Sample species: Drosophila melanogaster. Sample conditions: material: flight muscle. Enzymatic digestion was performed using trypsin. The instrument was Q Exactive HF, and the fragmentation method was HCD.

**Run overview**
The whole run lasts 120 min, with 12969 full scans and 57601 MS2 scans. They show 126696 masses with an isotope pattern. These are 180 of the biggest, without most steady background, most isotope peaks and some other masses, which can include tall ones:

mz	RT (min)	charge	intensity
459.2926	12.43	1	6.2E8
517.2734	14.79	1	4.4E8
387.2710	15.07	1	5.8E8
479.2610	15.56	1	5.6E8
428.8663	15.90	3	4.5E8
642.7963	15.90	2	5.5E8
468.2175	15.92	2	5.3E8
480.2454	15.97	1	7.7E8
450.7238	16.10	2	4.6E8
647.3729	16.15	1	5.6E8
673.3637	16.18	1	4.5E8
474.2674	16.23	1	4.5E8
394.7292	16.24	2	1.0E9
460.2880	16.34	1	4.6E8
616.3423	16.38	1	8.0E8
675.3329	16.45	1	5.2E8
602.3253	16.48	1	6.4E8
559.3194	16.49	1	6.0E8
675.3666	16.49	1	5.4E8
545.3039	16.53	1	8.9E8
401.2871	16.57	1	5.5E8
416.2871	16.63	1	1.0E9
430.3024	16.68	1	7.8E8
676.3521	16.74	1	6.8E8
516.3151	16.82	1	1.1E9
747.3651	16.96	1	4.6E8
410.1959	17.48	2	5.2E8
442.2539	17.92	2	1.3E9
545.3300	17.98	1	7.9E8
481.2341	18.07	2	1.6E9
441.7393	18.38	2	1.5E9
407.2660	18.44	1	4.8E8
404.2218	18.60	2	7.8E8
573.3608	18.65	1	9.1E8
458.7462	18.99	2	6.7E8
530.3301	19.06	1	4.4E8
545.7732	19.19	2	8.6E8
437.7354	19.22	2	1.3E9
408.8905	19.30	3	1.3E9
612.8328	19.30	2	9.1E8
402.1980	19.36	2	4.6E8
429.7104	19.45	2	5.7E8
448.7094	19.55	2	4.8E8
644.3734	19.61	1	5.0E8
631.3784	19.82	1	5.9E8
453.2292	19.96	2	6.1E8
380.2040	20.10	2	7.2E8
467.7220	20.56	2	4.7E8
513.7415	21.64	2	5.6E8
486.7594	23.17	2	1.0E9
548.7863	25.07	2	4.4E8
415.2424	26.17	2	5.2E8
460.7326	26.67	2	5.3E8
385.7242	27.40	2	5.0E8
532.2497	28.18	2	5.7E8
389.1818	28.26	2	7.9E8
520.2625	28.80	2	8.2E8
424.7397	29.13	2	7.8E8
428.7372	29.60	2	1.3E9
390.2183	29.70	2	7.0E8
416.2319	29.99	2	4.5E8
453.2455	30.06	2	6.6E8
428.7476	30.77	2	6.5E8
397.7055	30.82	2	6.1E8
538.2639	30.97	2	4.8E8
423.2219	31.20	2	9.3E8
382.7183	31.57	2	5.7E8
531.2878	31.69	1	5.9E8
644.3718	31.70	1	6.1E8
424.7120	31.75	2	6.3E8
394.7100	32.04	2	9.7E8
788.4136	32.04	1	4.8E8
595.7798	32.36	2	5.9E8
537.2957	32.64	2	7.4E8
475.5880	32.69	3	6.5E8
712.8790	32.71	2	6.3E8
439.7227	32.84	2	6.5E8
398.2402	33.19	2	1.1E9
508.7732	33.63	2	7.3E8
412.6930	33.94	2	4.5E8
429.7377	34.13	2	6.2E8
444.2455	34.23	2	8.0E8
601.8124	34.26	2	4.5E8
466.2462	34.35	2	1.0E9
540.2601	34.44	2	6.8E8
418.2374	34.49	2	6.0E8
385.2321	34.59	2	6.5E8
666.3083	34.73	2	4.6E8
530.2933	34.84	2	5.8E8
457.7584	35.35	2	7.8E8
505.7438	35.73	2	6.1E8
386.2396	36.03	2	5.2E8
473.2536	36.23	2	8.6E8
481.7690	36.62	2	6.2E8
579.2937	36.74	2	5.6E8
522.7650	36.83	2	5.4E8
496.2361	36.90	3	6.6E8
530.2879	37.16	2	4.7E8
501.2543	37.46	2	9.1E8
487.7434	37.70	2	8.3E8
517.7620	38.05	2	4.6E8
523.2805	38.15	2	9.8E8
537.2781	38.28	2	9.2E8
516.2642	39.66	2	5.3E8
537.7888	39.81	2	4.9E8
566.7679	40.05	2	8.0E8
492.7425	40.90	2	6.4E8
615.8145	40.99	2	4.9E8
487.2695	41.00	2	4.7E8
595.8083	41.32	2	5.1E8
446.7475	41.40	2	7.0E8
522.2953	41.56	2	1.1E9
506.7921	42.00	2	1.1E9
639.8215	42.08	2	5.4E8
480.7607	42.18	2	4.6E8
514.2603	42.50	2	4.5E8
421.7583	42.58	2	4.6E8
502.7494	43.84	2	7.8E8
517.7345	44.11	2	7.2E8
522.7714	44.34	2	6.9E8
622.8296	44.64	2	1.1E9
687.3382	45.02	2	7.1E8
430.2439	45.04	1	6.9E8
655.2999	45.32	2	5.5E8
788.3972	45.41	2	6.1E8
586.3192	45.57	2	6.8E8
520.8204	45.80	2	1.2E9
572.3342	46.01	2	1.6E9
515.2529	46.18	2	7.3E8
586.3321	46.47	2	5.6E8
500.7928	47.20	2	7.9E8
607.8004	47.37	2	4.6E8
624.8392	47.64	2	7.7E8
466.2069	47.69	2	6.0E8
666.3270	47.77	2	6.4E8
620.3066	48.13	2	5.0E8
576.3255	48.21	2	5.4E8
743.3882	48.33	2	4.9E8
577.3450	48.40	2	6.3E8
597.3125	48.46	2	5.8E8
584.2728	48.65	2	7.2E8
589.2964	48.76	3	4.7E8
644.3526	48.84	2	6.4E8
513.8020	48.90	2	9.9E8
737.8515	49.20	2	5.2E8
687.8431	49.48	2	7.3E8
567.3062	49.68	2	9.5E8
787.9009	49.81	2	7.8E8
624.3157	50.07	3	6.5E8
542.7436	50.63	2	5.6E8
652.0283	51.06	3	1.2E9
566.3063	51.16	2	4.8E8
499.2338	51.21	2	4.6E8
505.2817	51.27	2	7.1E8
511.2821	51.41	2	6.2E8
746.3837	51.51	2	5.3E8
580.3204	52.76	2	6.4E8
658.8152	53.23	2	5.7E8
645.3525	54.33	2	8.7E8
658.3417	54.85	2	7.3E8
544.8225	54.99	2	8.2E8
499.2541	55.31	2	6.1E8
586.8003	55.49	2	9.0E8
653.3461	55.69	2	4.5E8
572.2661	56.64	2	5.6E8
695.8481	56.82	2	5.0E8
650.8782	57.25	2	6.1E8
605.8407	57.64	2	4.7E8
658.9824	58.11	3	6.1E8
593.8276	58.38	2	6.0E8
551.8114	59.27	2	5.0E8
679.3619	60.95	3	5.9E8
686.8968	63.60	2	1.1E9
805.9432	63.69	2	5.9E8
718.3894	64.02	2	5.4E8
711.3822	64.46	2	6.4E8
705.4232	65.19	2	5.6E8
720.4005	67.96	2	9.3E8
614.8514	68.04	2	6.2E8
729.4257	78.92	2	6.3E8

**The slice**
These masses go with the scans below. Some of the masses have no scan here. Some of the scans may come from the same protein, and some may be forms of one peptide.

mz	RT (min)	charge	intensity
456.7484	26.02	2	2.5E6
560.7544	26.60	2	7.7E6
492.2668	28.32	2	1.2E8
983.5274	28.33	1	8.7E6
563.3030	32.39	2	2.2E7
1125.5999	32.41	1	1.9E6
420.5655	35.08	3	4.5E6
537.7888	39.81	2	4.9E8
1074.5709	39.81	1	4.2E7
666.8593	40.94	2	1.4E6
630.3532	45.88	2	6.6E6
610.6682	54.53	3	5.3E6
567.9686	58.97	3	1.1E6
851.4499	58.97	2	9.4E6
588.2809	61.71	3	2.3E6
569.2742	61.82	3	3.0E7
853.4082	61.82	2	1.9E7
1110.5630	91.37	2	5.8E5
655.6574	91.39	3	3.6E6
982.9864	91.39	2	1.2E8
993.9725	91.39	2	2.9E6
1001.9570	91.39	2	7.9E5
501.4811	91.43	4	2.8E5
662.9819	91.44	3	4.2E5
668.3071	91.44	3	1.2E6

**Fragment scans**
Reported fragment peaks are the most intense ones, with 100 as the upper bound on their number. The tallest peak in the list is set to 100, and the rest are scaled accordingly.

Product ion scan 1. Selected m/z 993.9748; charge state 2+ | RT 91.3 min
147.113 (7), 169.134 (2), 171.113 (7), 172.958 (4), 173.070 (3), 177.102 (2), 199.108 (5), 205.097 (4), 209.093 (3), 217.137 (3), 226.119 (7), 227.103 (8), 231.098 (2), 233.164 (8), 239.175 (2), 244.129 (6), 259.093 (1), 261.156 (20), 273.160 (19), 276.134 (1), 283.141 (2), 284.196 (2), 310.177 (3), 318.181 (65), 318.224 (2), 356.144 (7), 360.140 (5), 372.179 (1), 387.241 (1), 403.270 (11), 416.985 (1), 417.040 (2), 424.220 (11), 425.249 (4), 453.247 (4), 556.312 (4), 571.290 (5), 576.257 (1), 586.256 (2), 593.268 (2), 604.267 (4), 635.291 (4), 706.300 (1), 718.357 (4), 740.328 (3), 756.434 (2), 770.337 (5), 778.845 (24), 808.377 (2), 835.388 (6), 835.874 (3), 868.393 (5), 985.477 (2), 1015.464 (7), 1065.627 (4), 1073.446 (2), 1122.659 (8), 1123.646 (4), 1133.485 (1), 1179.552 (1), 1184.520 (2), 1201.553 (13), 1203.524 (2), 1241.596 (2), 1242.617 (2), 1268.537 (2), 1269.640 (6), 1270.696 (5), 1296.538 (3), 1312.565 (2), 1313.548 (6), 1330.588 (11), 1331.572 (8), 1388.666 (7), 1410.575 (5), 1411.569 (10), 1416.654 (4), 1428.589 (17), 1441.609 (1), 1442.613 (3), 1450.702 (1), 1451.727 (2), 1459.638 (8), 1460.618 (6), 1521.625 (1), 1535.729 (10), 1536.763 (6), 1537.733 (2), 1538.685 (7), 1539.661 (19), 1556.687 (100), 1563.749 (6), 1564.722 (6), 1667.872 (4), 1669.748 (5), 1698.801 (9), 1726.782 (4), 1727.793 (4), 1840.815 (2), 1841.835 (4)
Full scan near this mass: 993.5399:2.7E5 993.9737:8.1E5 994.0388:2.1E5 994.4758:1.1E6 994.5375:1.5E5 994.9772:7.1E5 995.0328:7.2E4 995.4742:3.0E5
Possible peptides:
1. LGFLPEEWFQFFYNK and a sodium ion in place of a proton (+21.982 Da), position not fixed by the fragments (confidence 90%)
Labelled peaks:
147.113 → y1
171.113 → b2
177.102 → int. GF-28
199.108 → int. PE-28
205.097 → int. GF
209.093 → int. PE-18
227.103 → int. PE
244.129 → y2-17
261.156 → y2
276.134 → int. FQ
318.181 → b3
424.220 → y3
571.290 → y4
718.357 → y5
770.337 → y11-17(2+)
778.845 → y11(2+)
808.377 → b7
835.388 → y12(2+)
1179.552 → y8
1312.565 → y9-18
1313.548 → y9-17
1330.588 → y9
1388.666 → a11
1416.654 → b11
1441.609 → y10-18
1442.613 → y10-17
1459.638 → y10
1538.685 → y11-18
1539.661 → y11-17
1556.687 → y11
1669.748 → y12
1698.801 → a13
1726.782 → b13
1727.793 → b13 isotope
1840.815 → b14

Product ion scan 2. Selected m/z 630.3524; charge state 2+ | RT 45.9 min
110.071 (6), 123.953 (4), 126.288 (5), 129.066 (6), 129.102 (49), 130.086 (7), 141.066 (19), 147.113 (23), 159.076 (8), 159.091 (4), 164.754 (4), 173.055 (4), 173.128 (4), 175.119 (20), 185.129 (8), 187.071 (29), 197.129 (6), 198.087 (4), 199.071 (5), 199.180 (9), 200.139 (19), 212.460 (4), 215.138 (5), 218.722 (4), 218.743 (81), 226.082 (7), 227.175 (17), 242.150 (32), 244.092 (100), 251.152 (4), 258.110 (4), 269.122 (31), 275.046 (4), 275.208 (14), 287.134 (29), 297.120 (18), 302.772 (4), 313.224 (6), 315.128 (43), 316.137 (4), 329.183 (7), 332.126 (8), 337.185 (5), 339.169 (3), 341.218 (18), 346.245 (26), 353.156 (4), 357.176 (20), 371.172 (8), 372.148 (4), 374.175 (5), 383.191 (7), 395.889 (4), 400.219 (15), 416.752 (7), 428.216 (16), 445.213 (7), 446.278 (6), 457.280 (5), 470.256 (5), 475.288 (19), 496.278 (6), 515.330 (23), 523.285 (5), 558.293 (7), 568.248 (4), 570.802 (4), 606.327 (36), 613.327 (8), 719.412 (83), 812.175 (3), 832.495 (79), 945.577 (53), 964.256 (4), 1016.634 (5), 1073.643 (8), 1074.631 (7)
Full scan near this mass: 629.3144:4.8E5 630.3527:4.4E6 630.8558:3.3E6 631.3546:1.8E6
Possible peptides:
1. ADGALLLMEAKK (confidence 99%)
Labelled peaks:
129.066 → int. GA
129.102 → y1-18
130.086 → y1-17
147.113 → y1
159.076 → a2
173.055 → int. DG
185.129 → int. AL
187.071 → b2
199.180 → int. LL-28
200.139 → int. AK
226.082 → b3-18
227.175 → int. LL
242.150 → int. GAL
244.092 → b3
275.208 → y2
287.134 → a4
297.120 → b4-18
315.128 → b4
329.183 → int. EAK
332.126 → int. MEA
346.245 → y3
357.176 → int. DGAL
374.175 → int. LME
400.219 → a5
416.752 → y7(2+)
428.216 → b5
445.213 → int. LMEA
457.280 → y4-18
475.288 → y4
523.285 → b6-18
606.327 → y5
719.412 → y6
832.495 → y7
945.577 → y8
1073.643 → y10

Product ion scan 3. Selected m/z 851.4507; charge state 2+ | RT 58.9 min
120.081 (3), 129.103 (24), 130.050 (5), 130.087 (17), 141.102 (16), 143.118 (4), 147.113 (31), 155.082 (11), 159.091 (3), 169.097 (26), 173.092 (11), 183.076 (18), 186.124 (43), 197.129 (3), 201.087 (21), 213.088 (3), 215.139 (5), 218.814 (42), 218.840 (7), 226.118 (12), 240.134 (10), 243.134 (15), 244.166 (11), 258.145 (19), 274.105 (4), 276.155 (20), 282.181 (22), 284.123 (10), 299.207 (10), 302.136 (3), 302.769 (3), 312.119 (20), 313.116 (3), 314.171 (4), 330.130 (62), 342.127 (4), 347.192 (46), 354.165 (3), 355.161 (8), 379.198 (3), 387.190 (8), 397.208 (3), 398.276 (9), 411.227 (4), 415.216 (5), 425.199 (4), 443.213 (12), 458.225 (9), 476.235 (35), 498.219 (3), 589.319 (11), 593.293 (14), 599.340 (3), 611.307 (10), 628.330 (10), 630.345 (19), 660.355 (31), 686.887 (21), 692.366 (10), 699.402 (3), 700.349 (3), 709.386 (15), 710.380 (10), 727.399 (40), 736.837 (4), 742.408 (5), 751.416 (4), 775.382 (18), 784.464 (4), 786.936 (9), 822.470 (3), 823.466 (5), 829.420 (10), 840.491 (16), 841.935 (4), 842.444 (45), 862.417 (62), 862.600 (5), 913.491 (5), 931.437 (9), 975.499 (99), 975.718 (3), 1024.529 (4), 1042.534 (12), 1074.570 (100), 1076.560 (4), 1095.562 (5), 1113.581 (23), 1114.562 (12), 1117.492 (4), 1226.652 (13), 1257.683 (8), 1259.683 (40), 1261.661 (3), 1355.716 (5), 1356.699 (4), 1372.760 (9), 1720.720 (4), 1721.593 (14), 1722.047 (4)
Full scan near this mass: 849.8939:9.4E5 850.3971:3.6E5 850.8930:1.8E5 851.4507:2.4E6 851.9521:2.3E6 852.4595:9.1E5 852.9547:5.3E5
Possible peptides:
1. EAELK[Carbamidomethyl]VLSDAIEAEK (confidence 90%)
Labelled peaks:
129.103 → y1-18
130.087 → y1-17
147.113 → y1
173.092 → a2
183.076 → b2-18
201.087 → b2
215.139 → int. EL-28
243.134 → int. EL
258.145 → y2-18
274.105 → int. SDA
276.155 → y2
299.207 → int. LK[Carbamidomethyl]
302.136 → a3
312.119 → b3-18
314.171 → int. AEL
330.130 → b3
347.192 → y3
387.190 → int. LSDA
398.276 → int. LK[Carbamidomethyl]V
415.216 → a4
425.199 → b4-18
443.213 → b4
458.225 → y4-18
476.235 → y4
589.319 → y5
611.307 → b5-17
628.330 → b5
630.345 → y11(2+)
660.355 → y6
686.887 → y12(2+)
699.402 → a6
709.386 → b6-18
710.380 → b6-17
727.399 → b6
742.408 → y13-18(2+)
751.416 → y13(2+)
775.382 → y7
786.936 → y14(2+)
822.470 → b7-18
823.466 → b7-17
840.491 → b7
842.444 → precursor-18(2+)
862.417 → y8
975.499 → y9
1024.529 → b9-18
1042.534 → b9
1074.570 → y10
1095.562 → b10-18
1113.581 → b10
1226.652 → b11
1259.683 → y11
1355.716 → b12
1372.760 → y12

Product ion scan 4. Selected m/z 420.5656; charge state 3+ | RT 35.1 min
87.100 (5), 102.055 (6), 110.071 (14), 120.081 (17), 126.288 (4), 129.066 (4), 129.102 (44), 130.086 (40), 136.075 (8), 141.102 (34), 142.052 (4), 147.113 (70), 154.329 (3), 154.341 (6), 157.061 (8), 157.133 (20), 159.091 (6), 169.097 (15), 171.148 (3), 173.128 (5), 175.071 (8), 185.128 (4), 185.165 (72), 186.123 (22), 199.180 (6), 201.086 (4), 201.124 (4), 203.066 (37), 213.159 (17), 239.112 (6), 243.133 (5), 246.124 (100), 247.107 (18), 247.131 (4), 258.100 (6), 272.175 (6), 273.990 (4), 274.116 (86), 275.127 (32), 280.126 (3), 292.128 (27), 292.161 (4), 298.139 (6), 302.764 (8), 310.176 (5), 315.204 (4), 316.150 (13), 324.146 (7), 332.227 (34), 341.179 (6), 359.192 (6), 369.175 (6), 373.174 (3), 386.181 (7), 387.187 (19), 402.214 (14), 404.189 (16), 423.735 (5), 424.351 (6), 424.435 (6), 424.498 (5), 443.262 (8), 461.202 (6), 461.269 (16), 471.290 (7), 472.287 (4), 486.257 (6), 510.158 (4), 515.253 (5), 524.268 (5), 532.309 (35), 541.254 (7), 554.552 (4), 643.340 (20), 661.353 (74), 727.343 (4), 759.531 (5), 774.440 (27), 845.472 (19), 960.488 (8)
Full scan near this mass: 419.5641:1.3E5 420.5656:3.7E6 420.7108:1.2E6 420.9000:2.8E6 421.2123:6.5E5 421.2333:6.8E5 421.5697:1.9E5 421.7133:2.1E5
Possible peptides:
1. VLSDAIEAEK[Carbamidomethyl]K (confidence 75%)
Labelled peaks:
102.055 → immonium E
129.102 → y1-18
130.086 → y1-17
147.113 → y1
185.165 → a2
213.159 → b2
298.139 → int. LSD-18
315.204 → y2-17
316.150 → int. LSD
332.227 → y2
387.187 → int. LSDA
443.262 → y3-18
461.269 → y3
486.257 → b5
524.268 → y9(2+)
532.309 → y4
643.340 → y5-18
661.353 → y5
774.440 → y6
845.472 → y7
960.488 → y8

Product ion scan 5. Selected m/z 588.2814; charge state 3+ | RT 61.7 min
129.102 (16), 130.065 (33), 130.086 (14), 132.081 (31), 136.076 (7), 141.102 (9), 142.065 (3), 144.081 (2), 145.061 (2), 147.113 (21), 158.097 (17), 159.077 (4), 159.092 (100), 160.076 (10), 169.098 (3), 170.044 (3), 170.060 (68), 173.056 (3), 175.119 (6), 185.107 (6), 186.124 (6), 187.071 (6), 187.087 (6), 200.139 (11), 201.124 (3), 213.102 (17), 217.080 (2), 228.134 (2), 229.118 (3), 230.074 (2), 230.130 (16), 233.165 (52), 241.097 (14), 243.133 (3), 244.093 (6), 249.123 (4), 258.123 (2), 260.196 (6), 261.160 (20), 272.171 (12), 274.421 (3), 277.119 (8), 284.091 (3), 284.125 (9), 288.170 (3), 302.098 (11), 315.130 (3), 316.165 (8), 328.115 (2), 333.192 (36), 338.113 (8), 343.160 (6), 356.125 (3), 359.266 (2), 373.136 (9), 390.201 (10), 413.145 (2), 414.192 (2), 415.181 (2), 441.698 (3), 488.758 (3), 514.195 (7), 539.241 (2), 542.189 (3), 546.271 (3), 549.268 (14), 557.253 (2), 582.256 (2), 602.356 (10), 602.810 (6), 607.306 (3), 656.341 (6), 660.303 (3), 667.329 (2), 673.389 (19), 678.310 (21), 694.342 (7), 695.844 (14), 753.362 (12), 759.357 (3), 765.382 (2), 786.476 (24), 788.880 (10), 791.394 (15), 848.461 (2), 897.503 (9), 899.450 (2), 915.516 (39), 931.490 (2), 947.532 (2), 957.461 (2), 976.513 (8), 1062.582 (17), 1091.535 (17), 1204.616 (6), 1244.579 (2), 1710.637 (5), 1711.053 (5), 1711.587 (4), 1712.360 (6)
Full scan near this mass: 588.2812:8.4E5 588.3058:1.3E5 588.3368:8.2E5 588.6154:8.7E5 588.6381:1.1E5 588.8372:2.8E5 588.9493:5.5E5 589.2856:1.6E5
Possible peptides:
1. WADGEIDK[Carbamidomethyl]IESEWK (confidence 90%)
Labelled peaks:
129.102 → y1-18
130.086 → y1-17
147.113 → y1
159.092 → immonium W
230.130 → a2
244.093 → int. ADG
258.123 → b2
302.098 → int. DGE
316.165 → y2-17
333.192 → y2
373.136 → int. ADGE
415.181 → int. DGEI
488.758 → y7(2+)
546.271 → y8(2+)
549.268 → y4
602.810 → y9(2+)
660.303 → y5-18
667.329 → y10(2+)
678.310 → y5
695.844 → y11(2+)
753.362 → y12(2+)
788.880 → y13(2+)
791.394 → y6
976.513 → y7
1091.535 → y8
1204.616 → y9

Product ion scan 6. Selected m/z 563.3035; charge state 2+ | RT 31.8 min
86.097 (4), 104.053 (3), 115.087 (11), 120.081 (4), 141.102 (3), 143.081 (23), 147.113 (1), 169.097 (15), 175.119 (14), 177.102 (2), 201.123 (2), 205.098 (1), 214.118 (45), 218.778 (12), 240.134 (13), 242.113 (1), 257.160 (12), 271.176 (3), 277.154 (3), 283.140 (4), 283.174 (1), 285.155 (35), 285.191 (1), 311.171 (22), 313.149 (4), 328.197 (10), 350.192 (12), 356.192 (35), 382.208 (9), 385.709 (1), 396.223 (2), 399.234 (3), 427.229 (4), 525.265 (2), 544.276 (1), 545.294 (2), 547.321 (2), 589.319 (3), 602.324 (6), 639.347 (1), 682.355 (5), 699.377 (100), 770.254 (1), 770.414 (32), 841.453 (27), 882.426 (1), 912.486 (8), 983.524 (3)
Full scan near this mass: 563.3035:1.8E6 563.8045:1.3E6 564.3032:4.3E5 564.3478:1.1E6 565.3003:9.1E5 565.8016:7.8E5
Possible peptides:
1. AAAAAAPGGAIER (confidence 99%)
Labelled peaks:
86.097 → immonium L/I
115.087 → a2
141.102 → int. AP-28
143.081 → b2
169.097 → int. AP
175.119 → y1
214.118 → b3
240.134 → int. AAP
257.160 → a4
283.140 → int. APGG
285.155 → b4
311.171 → int. AAAP
328.197 → a5
350.192 → y7(2+)
356.192 → b5
385.709 → y8(2+)
396.223 → int. PGGAI
399.234 → y3-18
427.229 → b6
525.265 → int. PGGAIE
602.324 → y6
682.355 → y7-17
699.377 → y7
770.414 → y8
841.453 → y9
912.486 → y10
983.524 → y11

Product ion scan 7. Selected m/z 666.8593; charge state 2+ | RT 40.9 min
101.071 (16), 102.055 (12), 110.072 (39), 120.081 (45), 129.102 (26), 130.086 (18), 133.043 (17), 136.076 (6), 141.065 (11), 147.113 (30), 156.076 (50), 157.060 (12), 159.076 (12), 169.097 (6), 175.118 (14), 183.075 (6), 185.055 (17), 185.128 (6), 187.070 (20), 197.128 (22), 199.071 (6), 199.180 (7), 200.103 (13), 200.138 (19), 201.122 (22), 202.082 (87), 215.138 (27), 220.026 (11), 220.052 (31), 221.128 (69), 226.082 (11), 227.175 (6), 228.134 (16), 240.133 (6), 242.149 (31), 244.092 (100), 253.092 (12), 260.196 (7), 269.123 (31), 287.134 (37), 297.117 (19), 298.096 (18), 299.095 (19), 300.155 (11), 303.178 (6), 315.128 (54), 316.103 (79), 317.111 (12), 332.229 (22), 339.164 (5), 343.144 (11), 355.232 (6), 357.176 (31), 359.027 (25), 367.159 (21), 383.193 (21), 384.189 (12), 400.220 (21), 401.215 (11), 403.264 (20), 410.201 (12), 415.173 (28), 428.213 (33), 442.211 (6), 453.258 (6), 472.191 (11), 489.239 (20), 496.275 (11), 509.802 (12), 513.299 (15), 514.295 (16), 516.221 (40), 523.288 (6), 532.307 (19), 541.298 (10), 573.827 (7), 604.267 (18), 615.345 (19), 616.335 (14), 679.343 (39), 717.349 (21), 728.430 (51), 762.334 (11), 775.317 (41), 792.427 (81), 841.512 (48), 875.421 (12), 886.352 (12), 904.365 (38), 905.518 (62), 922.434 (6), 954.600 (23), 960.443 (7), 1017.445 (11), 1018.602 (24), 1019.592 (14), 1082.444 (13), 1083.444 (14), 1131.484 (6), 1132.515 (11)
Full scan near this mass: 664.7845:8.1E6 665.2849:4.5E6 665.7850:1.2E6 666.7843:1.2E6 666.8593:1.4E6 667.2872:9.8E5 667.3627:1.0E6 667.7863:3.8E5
Compared with scan 2, the neutral mass is about 73.01 Da heavier. Shared peaks include that scan's b2, b3, b4, b5 and y1. Shifted by that mass, divided by the ion's charge: scan 2's y5 to 679.343, y6 to 792.427, y7 to 905.518, y7(2+) to 453.258, y8 to 1018.602.
Possible peptides:
1. ADGALLLM[Oxidation]EAK[Carbamidomethyl]K (confidence 90%)
Labelled peaks:
102.055 → immonium E
129.102 → y1-18
130.086 → y1-17
147.113 → y1
159.076 → a2
187.070 → b2
226.082 → b3-18
242.149 → int. GAL
244.092 → b3
287.134 → a4
297.117 → b4-18
315.128 → b4
332.229 → y2
355.232 → int. GALL
357.176 → int. DGAL
400.220 → a5
403.264 → y3
410.201 → b5-18
428.213 → b5
453.258 → y7(2+)
509.802 → y8(2+)
513.299 → a6
514.295 → y4-18
523.288 → b6-18
532.307 → y4
541.298 → b6
573.827 → y10(2+)
615.345 → y5-64
679.343 → y5
728.430 → y6-64
792.427 → y6
841.512 → y7-64
905.518 → y7
954.600 → y8-64
1018.602 → y8

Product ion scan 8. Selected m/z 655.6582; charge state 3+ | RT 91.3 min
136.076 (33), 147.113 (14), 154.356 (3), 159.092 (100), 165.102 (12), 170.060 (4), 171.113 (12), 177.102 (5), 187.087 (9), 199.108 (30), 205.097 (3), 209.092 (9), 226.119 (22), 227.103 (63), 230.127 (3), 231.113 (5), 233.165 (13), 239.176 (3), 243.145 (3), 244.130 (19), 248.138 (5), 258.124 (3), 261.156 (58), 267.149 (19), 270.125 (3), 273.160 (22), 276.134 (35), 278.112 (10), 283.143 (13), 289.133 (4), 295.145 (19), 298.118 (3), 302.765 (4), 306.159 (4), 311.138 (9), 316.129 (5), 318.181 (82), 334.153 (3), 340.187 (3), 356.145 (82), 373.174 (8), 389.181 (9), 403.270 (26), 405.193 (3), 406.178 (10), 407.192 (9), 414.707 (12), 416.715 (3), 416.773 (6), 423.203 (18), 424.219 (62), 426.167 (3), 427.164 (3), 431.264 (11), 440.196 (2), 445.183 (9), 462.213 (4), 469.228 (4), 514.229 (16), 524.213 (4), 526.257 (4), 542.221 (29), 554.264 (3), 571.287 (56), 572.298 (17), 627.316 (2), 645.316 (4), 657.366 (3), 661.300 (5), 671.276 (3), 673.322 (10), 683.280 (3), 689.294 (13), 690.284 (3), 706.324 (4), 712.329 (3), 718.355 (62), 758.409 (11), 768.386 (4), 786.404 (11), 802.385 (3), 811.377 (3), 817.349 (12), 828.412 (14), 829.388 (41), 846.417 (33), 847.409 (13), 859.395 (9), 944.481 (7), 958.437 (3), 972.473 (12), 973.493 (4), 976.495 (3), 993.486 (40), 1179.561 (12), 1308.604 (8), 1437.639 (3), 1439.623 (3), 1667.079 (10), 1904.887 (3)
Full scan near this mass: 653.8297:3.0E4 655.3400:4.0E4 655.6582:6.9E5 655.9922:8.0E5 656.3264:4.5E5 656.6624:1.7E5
Compared with scan 1, this peptide measures about 21.98 Da lighter. The peaks in common include scan 1's b2, b3, y1, y2, y3, y4, y5 and y8. Shifted by that mass: scan 1's b7 to 786.404, y9 to 1308.604, y10 to 1437.639.
Possible peptides:
1. LGFLPEEWFQFFYNK (confidence 99%)
Labelled peaks:
136.076 → immonium Y
147.113 → y1
159.092 → immonium W
171.113 → b2
177.102 → int. GF-28
199.108 → int. PE-28
205.097 → int. GF
209.092 → int. PE-18
227.103 → int. PE
243.145 → y2-18
244.130 → y2-17
248.138 → int. FQ-28
261.156 → y2
267.149 → int. FF-28
276.134 → int. FQ
278.112 → int. YN
283.143 → int. FY-28
295.145 → int. FF
298.118 → int. EW-18
306.159 → int. WF-28
311.138 → int. FY
316.129 → int. EW
318.181 → b3
334.153 → int. WF
340.187 → int. LPE
356.145 → int. PEE
403.270 → a4
407.192 → y3-17
423.203 → int. FQF
424.219 → y3
431.264 → b4
462.213 → int. WFQ
469.228 → int. LPEE
542.221 → int. PEEW
554.264 → y4-17
571.287 → y4
657.366 → b6
689.294 → int. PEEWF
718.355 → y5
758.409 → a7
768.386 → b7-18
786.404 → b7
817.349 → int. PEEWFQ
829.388 → y6-17
846.417 → y6
944.481 → a8
972.473 → b8
993.486 → y7
1179.561 → y8
1308.604 → y9
1437.639 → y10

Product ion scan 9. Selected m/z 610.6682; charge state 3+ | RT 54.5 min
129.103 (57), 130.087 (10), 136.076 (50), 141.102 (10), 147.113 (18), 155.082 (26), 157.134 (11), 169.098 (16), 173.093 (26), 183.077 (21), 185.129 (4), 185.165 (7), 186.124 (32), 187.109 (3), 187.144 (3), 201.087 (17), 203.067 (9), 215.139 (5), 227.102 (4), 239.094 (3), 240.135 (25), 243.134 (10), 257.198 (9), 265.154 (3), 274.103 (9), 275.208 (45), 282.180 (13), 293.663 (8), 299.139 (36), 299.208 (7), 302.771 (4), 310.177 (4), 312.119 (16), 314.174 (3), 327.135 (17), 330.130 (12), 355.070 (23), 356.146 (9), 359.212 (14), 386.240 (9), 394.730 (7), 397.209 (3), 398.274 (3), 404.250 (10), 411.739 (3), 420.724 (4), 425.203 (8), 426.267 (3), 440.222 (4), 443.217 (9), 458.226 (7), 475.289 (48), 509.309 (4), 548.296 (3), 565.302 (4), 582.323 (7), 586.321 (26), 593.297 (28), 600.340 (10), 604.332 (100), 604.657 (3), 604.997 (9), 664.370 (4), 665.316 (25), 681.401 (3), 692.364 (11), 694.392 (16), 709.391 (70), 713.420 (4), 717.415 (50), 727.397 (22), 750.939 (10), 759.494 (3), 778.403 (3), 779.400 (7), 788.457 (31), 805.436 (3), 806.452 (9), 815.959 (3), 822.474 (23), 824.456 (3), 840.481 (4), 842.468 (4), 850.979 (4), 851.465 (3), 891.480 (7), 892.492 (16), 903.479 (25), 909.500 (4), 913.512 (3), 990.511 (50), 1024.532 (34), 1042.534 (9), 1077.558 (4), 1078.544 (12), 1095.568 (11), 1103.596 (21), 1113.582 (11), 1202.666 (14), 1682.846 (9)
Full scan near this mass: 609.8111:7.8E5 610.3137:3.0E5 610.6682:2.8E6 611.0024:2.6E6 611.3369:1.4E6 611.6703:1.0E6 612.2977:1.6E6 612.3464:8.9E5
Against scan 3, the neutral mass is about 128.10 Da heavier. Shared peaks include scan 3's b2, b3, b4, b6, b7, b9, b10 and y1. Shifted by that mass: that scan's y2 to 404.250 (y3 here), y3 to 475.289 (y4 here), y4 to 604.332 (y5 here), y5 to 717.415 (y6 here), y6 to 788.457 (y7 here).
Possible peptides:
1. EAELK[Carbamidomethyl]VLSDAIEAEKK (confidence 90%)
Labelled peaks:
129.103 → y1-18
130.087 → y1-17
147.113 → y1
157.134 → int. AI-28
173.093 → a2
183.077 → b2-18
185.129 → int. AI
201.087 → b2
203.067 → int. SD
215.139 → int. EL-28
243.134 → int. EL
257.198 → y2-18
274.103 → int. SDA
275.208 → y2
293.663 → y5-18(2+)
299.208 → int. LK[Carbamidomethyl]
312.119 → b3-18
314.174 → int. AEL
330.130 → b3
359.212 → y6(2+)
386.240 → y3-18
394.730 → y7(2+)
398.274 → int. LK[Carbamidomethyl]V
404.250 → y3
411.739 → b7-18(2+)
425.203 → b4-18
443.217 → b4
458.226 → int. EAEK
475.289 → y4
586.321 → y5-18
604.332 → y5
604.997 → precursor-17(3+)
694.392 → y12(2+)
709.391 → b6-18
717.415 → y6
727.397 → b6
750.939 → y13(2+)
778.403 → b14(2+)
788.457 → y7
806.452 → y14-18(2+)
822.474 → b7-18
840.481 → b7
842.468 → y15-17(2+)
850.979 → y15(2+)
903.479 → y8
909.500 → b8-18
990.511 → y9
1024.532 → b9-18
1042.534 → b9
1095.568 → b10-18
1103.596 → y10
1113.582 → b10
1202.666 → y11

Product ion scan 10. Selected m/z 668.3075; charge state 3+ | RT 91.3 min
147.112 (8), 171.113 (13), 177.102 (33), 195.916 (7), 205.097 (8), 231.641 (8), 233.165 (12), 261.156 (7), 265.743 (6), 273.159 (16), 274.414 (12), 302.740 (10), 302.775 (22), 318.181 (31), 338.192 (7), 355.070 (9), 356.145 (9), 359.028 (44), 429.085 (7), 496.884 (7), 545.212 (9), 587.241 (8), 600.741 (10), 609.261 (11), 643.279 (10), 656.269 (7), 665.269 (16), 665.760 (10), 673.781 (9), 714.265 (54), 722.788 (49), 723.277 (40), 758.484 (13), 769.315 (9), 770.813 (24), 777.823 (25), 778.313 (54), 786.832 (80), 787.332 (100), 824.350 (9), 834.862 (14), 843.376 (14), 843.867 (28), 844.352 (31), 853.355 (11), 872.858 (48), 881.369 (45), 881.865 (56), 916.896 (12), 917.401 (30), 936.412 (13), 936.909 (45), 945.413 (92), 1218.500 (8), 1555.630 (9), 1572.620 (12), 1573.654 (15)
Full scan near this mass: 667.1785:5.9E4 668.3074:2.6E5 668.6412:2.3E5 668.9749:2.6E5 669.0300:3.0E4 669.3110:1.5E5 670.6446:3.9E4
Relative to scan 8, this peptide measures about 37.95 Da heavier. Shared peaks include scan 8's b2, b3, y1 and y2. Shifted by that mass: that scan's b7 to 824.350.
Possible peptides:
1. LGFLPEEWFQFFYNK + a calcium ion in place of two protons (+37.947 Da) (site open) (confidence 90%)
Labelled peaks:
147.112 → y1
171.113 → b2
261.156 → y2
318.181 → b3
665.269 → y9-17(2+)
673.781 → y9(2+)
777.823 → y11-18(2+)
778.313 → y11-17(2+)
786.832 → y11(2+)
787.332 → y11(2+) isotope
824.350 → b7
834.862 → y12-17(2+)
843.376 → y12(2+)
916.896 → y13(2+)
936.412 → y14-18(2+)
936.909 → y14-17(2+)
945.413 → y14(2+)
1555.630 → y11-17

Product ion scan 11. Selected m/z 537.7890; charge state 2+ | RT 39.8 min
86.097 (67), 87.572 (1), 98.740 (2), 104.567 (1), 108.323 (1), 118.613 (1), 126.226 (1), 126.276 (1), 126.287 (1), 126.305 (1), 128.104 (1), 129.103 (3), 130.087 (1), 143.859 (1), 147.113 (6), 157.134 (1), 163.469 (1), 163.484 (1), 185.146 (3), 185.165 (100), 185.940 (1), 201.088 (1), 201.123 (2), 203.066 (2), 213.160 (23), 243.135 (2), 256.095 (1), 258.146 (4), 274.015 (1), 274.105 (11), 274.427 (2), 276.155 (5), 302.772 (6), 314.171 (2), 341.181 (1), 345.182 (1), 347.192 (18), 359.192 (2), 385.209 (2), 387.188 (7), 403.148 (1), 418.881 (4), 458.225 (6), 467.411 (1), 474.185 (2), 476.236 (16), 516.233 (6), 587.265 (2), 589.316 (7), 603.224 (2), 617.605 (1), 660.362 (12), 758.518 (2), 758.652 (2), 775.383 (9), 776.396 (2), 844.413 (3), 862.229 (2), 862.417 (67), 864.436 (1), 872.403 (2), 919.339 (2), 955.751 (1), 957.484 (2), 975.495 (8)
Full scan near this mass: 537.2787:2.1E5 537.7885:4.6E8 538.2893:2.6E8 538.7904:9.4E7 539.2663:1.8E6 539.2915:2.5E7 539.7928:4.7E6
Compared with scan 3, the neutral mass is about 627.32 Da lighter. The peaks in common include scan 3's y2, y3, y4, y5, y6, y7, y8 and y9.
Possible peptides:
1. VLSDAIEAEK (confidence 99%)
Labelled peaks:
86.097 → immonium L/I
129.103 → y1-18
130.087 → y1-17
147.113 → y1
185.165 → a2
201.088 → int. EA
201.123 → int. LS
203.066 → int. SD
213.160 → b2
243.135 → int. IE
258.146 → y2-18
274.105 → int. SDA
276.155 → y2
314.171 → int. AIE
347.192 → y3
385.209 → int. AIEA
387.188 → int. LSDA
458.225 → y4-18
476.236 → y4
589.316 → y5
660.362 → y6
775.383 → y7
844.413 → y8-18
862.417 → y8
957.484 → y9-18
975.495 → y9

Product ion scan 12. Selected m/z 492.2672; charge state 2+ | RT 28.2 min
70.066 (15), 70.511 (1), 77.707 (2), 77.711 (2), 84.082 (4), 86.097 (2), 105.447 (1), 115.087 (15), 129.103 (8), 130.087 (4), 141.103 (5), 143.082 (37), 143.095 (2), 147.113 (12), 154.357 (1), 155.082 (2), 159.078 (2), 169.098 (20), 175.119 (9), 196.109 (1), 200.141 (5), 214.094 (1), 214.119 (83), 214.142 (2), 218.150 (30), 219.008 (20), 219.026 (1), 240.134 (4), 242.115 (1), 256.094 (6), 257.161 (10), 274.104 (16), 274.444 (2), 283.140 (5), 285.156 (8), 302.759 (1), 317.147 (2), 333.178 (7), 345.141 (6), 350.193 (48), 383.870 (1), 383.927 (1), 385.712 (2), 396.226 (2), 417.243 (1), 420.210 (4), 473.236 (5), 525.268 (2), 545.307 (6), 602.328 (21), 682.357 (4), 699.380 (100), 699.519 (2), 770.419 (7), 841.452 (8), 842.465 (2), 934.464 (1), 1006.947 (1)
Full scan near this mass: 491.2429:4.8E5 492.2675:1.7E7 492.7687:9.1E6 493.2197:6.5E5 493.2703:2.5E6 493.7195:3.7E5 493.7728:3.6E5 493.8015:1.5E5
Compared with scan 6, this peptide measures about 142.07 Da lighter. The peaks in common include scan 6's b4, y1, y6, y7, y7(2+), y8, y8(2+) and y9.
Possible peptides:
1. AAAAPGGAIER (confidence 99%)
Labelled peaks:
70.066 → immonium P
86.097 → immonium L/I
115.087 → a2
141.103 → int. AP-28
143.082 → b2
155.082 → int. PG
169.098 → int. AP
175.119 → y1
196.109 → b3-18
214.119 → b3
240.134 → int. AAP
257.161 → a4
283.140 → int. APGG
285.156 → b4
350.193 → y7(2+)
385.712 → y8(2+)
396.226 → int. PGGAI
417.243 → y3
525.268 → int. PGGAIE
545.307 → y5
602.328 → y6
682.357 → y7-17
699.380 → y7
770.419 → y8
841.452 → y9

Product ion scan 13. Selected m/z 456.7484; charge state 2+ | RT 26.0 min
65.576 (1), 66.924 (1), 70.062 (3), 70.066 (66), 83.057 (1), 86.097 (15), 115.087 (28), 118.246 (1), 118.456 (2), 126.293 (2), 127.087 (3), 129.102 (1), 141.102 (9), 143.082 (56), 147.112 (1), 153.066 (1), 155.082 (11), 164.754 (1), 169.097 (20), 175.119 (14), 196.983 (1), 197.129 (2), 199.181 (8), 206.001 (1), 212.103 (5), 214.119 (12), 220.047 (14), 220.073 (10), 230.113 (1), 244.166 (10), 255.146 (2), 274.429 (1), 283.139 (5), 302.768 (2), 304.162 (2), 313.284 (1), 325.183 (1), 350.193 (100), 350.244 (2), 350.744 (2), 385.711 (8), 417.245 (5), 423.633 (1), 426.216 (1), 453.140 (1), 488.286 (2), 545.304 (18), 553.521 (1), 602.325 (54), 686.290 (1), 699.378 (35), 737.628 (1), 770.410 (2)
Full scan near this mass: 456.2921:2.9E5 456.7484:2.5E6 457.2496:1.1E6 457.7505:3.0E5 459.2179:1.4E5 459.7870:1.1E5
Relative to scan 12, the neutral mass is about 71.04 Da lighter. Shared peaks include that scan's y1, y3, y5, y6, y7, y7(2+), y8 and y8(2+).
Possible peptides:
1. AAAPGGAIER (confidence 99%)
Labelled peaks:
70.066 → immonium P
86.097 → immonium L/I
115.087 → a2
127.087 → int. PG-28
141.102 → int. AP-28
143.082 → b2
155.082 → int. PG
169.097 → int. AP
175.119 → y1
212.103 → int. PGG
214.119 → b3
283.139 → int. APGG
304.162 → y2
350.193 → y7(2+)
385.711 → y8(2+)
417.245 → y3
488.286 → y4
545.304 → y5
602.325 → y6
699.378 → y7
770.410 → y8

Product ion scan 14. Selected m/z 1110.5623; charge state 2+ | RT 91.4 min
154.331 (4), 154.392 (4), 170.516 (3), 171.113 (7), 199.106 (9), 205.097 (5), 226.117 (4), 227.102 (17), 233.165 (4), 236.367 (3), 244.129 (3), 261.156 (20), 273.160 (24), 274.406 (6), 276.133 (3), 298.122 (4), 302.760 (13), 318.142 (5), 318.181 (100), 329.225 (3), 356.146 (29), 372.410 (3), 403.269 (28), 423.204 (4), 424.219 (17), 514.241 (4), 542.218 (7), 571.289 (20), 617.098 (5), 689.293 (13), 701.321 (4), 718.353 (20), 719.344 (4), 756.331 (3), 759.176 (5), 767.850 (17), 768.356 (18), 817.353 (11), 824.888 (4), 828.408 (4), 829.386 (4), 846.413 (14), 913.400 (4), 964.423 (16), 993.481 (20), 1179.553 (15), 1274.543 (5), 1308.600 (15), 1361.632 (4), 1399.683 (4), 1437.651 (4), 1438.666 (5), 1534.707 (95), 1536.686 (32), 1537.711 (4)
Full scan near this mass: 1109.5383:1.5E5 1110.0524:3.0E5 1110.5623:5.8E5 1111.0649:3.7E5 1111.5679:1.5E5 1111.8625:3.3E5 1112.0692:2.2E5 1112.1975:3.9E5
Compared with scan 8, the neutral mass is about 255.16 Da heavier. The peaks in common include that scan's y3, y4, y5, y6, y7, y8, y9 and y10.
Possible peptides:
1. VRLGFLPEEWFQFFYNK (confidence 90%)
Labelled peaks:
244.129 → y2-17
261.156 → y2
318.181 → int. LGF
356.146 → int. PEE
423.204 → int. FQF
424.219 → y3
571.289 → y4
689.293 → int. PEEWF
701.321 → y5-17
718.353 → y5
767.850 → y11(2+)
768.356 → y11(2+) isotope
817.353 → int. PEEWFQ
829.386 → y6-17
846.413 → y6
993.481 → y7
1179.553 → y8
1308.600 → y9
1437.651 → y10
1438.666 → y10 isotope
1534.707 → y11

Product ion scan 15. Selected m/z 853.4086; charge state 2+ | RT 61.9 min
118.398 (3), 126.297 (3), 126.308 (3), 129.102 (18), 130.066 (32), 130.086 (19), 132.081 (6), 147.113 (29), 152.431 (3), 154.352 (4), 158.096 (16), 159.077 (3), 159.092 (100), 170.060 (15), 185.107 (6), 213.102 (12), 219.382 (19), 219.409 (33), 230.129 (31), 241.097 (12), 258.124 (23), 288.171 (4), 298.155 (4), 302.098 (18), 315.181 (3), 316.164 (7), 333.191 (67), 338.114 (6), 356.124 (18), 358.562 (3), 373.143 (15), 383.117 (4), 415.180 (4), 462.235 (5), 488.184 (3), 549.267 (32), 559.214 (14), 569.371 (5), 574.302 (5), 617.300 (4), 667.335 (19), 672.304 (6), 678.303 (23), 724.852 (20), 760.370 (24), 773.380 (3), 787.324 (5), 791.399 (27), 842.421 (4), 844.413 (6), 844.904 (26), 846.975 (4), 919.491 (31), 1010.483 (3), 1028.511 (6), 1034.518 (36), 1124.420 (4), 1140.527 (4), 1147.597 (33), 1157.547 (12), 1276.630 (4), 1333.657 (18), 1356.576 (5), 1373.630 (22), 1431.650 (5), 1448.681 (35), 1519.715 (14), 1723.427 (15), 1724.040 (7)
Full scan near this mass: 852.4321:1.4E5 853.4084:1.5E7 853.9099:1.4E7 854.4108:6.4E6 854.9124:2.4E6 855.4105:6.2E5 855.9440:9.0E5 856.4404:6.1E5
Relative to scan 5, this peptide measures about 57.02 Da lighter. Recurring here: scan 5's b2, y1, y2, y4, y5 and y6. Shifted by that mass, divided by the ion's charge: scan 5's y7 to 919.491, y8 to 1034.518, y9 to 1147.597, y9(2+) to 574.302, y11(2+) to 667.335.
Possible peptides:
1. WADGEIDKIESEWK (confidence 99%)
Labelled peaks:
129.102 → y1-18
130.086 → y1-17
147.113 → y1
159.092 → immonium W
230.129 → a2
258.124 → b2
302.098 → int. DGE
315.181 → y2-18
316.164 → y2-17
333.191 → y2
415.180 → int. DGEI
462.235 → y3
549.267 → y4
559.214 → b5
574.302 → y9(2+)
667.335 → y11(2+)
672.304 → b6
678.303 → y5
724.852 → y12(2+)
760.370 → y13(2+)
773.380 → y6-18
787.324 → b7
791.399 → y6
844.413 → precursor-18(2+)
844.904 → precursor-17(2+)
919.491 → y7
1010.483 → b9-18
1028.511 → b9
1034.518 → y8
1140.527 → b10-17
1147.597 → y9
1157.547 → b10
1276.630 → y10
1333.657 → y11
1356.576 → b12-17
1373.630 → b12
1431.650 → y12-17
1448.681 → y12
1519.715 → y13

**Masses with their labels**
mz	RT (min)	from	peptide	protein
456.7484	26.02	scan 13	AAAPGGAIER	ATPsynB
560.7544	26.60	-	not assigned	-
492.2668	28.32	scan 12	AAAAPGGAIER	ATPsynB
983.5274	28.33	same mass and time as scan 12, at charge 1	AAAAPGGAIER	ATPsynB
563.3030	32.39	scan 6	AAAAAAPGGAIER	ATPsynB
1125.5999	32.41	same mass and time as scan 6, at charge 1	AAAAAAPGGAIER	ATPsynB
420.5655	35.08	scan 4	VLSDAIEAEK[Carbamidomethyl]K (uncertain)	ATPsynB, if the peptide is right
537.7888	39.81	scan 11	VLSDAIEAEK	ATPsynB
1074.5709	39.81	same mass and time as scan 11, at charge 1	VLSDAIEAEK	ATPsynB
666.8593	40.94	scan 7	ADGALLLM[Oxidation]EAK[Carbamidomethyl]K	ATPsynB
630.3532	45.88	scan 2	ADGALLLMEAKK	ATPsynB
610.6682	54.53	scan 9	EAELK[Carbamidomethyl]VLSDAIEAEKK	ATPsynB
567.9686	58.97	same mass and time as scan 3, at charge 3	EAELK[Carbamidomethyl]VLSDAIEAEK	ATPsynB
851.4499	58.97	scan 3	EAELK[Carbamidomethyl]VLSDAIEAEK	ATPsynB
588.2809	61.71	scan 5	WADGEIDK[Carbamidomethyl]IESEWK	ATPsynB
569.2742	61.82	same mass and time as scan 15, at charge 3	WADGEIDKIESEWK	ATPsynB
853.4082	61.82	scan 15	WADGEIDKIESEWK	ATPsynB
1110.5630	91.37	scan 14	VRLGFLPEEWFQFFYNK	ATPsynB
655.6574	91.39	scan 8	LGFLPEEWFQFFYNK	ATPsynB
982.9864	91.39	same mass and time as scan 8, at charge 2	LGFLPEEWFQFFYNK	ATPsynB
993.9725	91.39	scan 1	LGFLPEEWFQFFYNK, carrying a sodium ion in place of a proton (+21.982 Da) at an undetermined site	ATPsynB
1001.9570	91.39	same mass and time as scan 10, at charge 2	LGFLPEEWFQFFYNK + a calcium ion in place of two protons (+37.947 Da) (site open)	ATPsynB
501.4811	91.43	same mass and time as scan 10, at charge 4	LGFLPEEWFQFFYNK, carrying a calcium ion in place of two protons (+37.947 Da) at an undetermined site	ATPsynB
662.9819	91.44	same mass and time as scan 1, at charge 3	LGFLPEEWFQFFYNK with a sodium ion in place of a proton (+21.982 Da); the site is not settled	ATPsynB
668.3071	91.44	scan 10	LGFLPEEWFQFFYNK plus a calcium ion in place of two protons (+37.947 Da), site not determined	ATPsynB

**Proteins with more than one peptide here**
- Scans 1, 2, 3, 5, 6, 7, 8, 9, 10, 11, 12, 13, 14 and 15: 10 peptides of ATP synthase subunit b, mitochondrial (ATPsynB, Q94516). These scans cover residues 22-34, 44-60, 113-126, 130-145 and 150-161 of its 243 residues. Scan 4 may belong here too.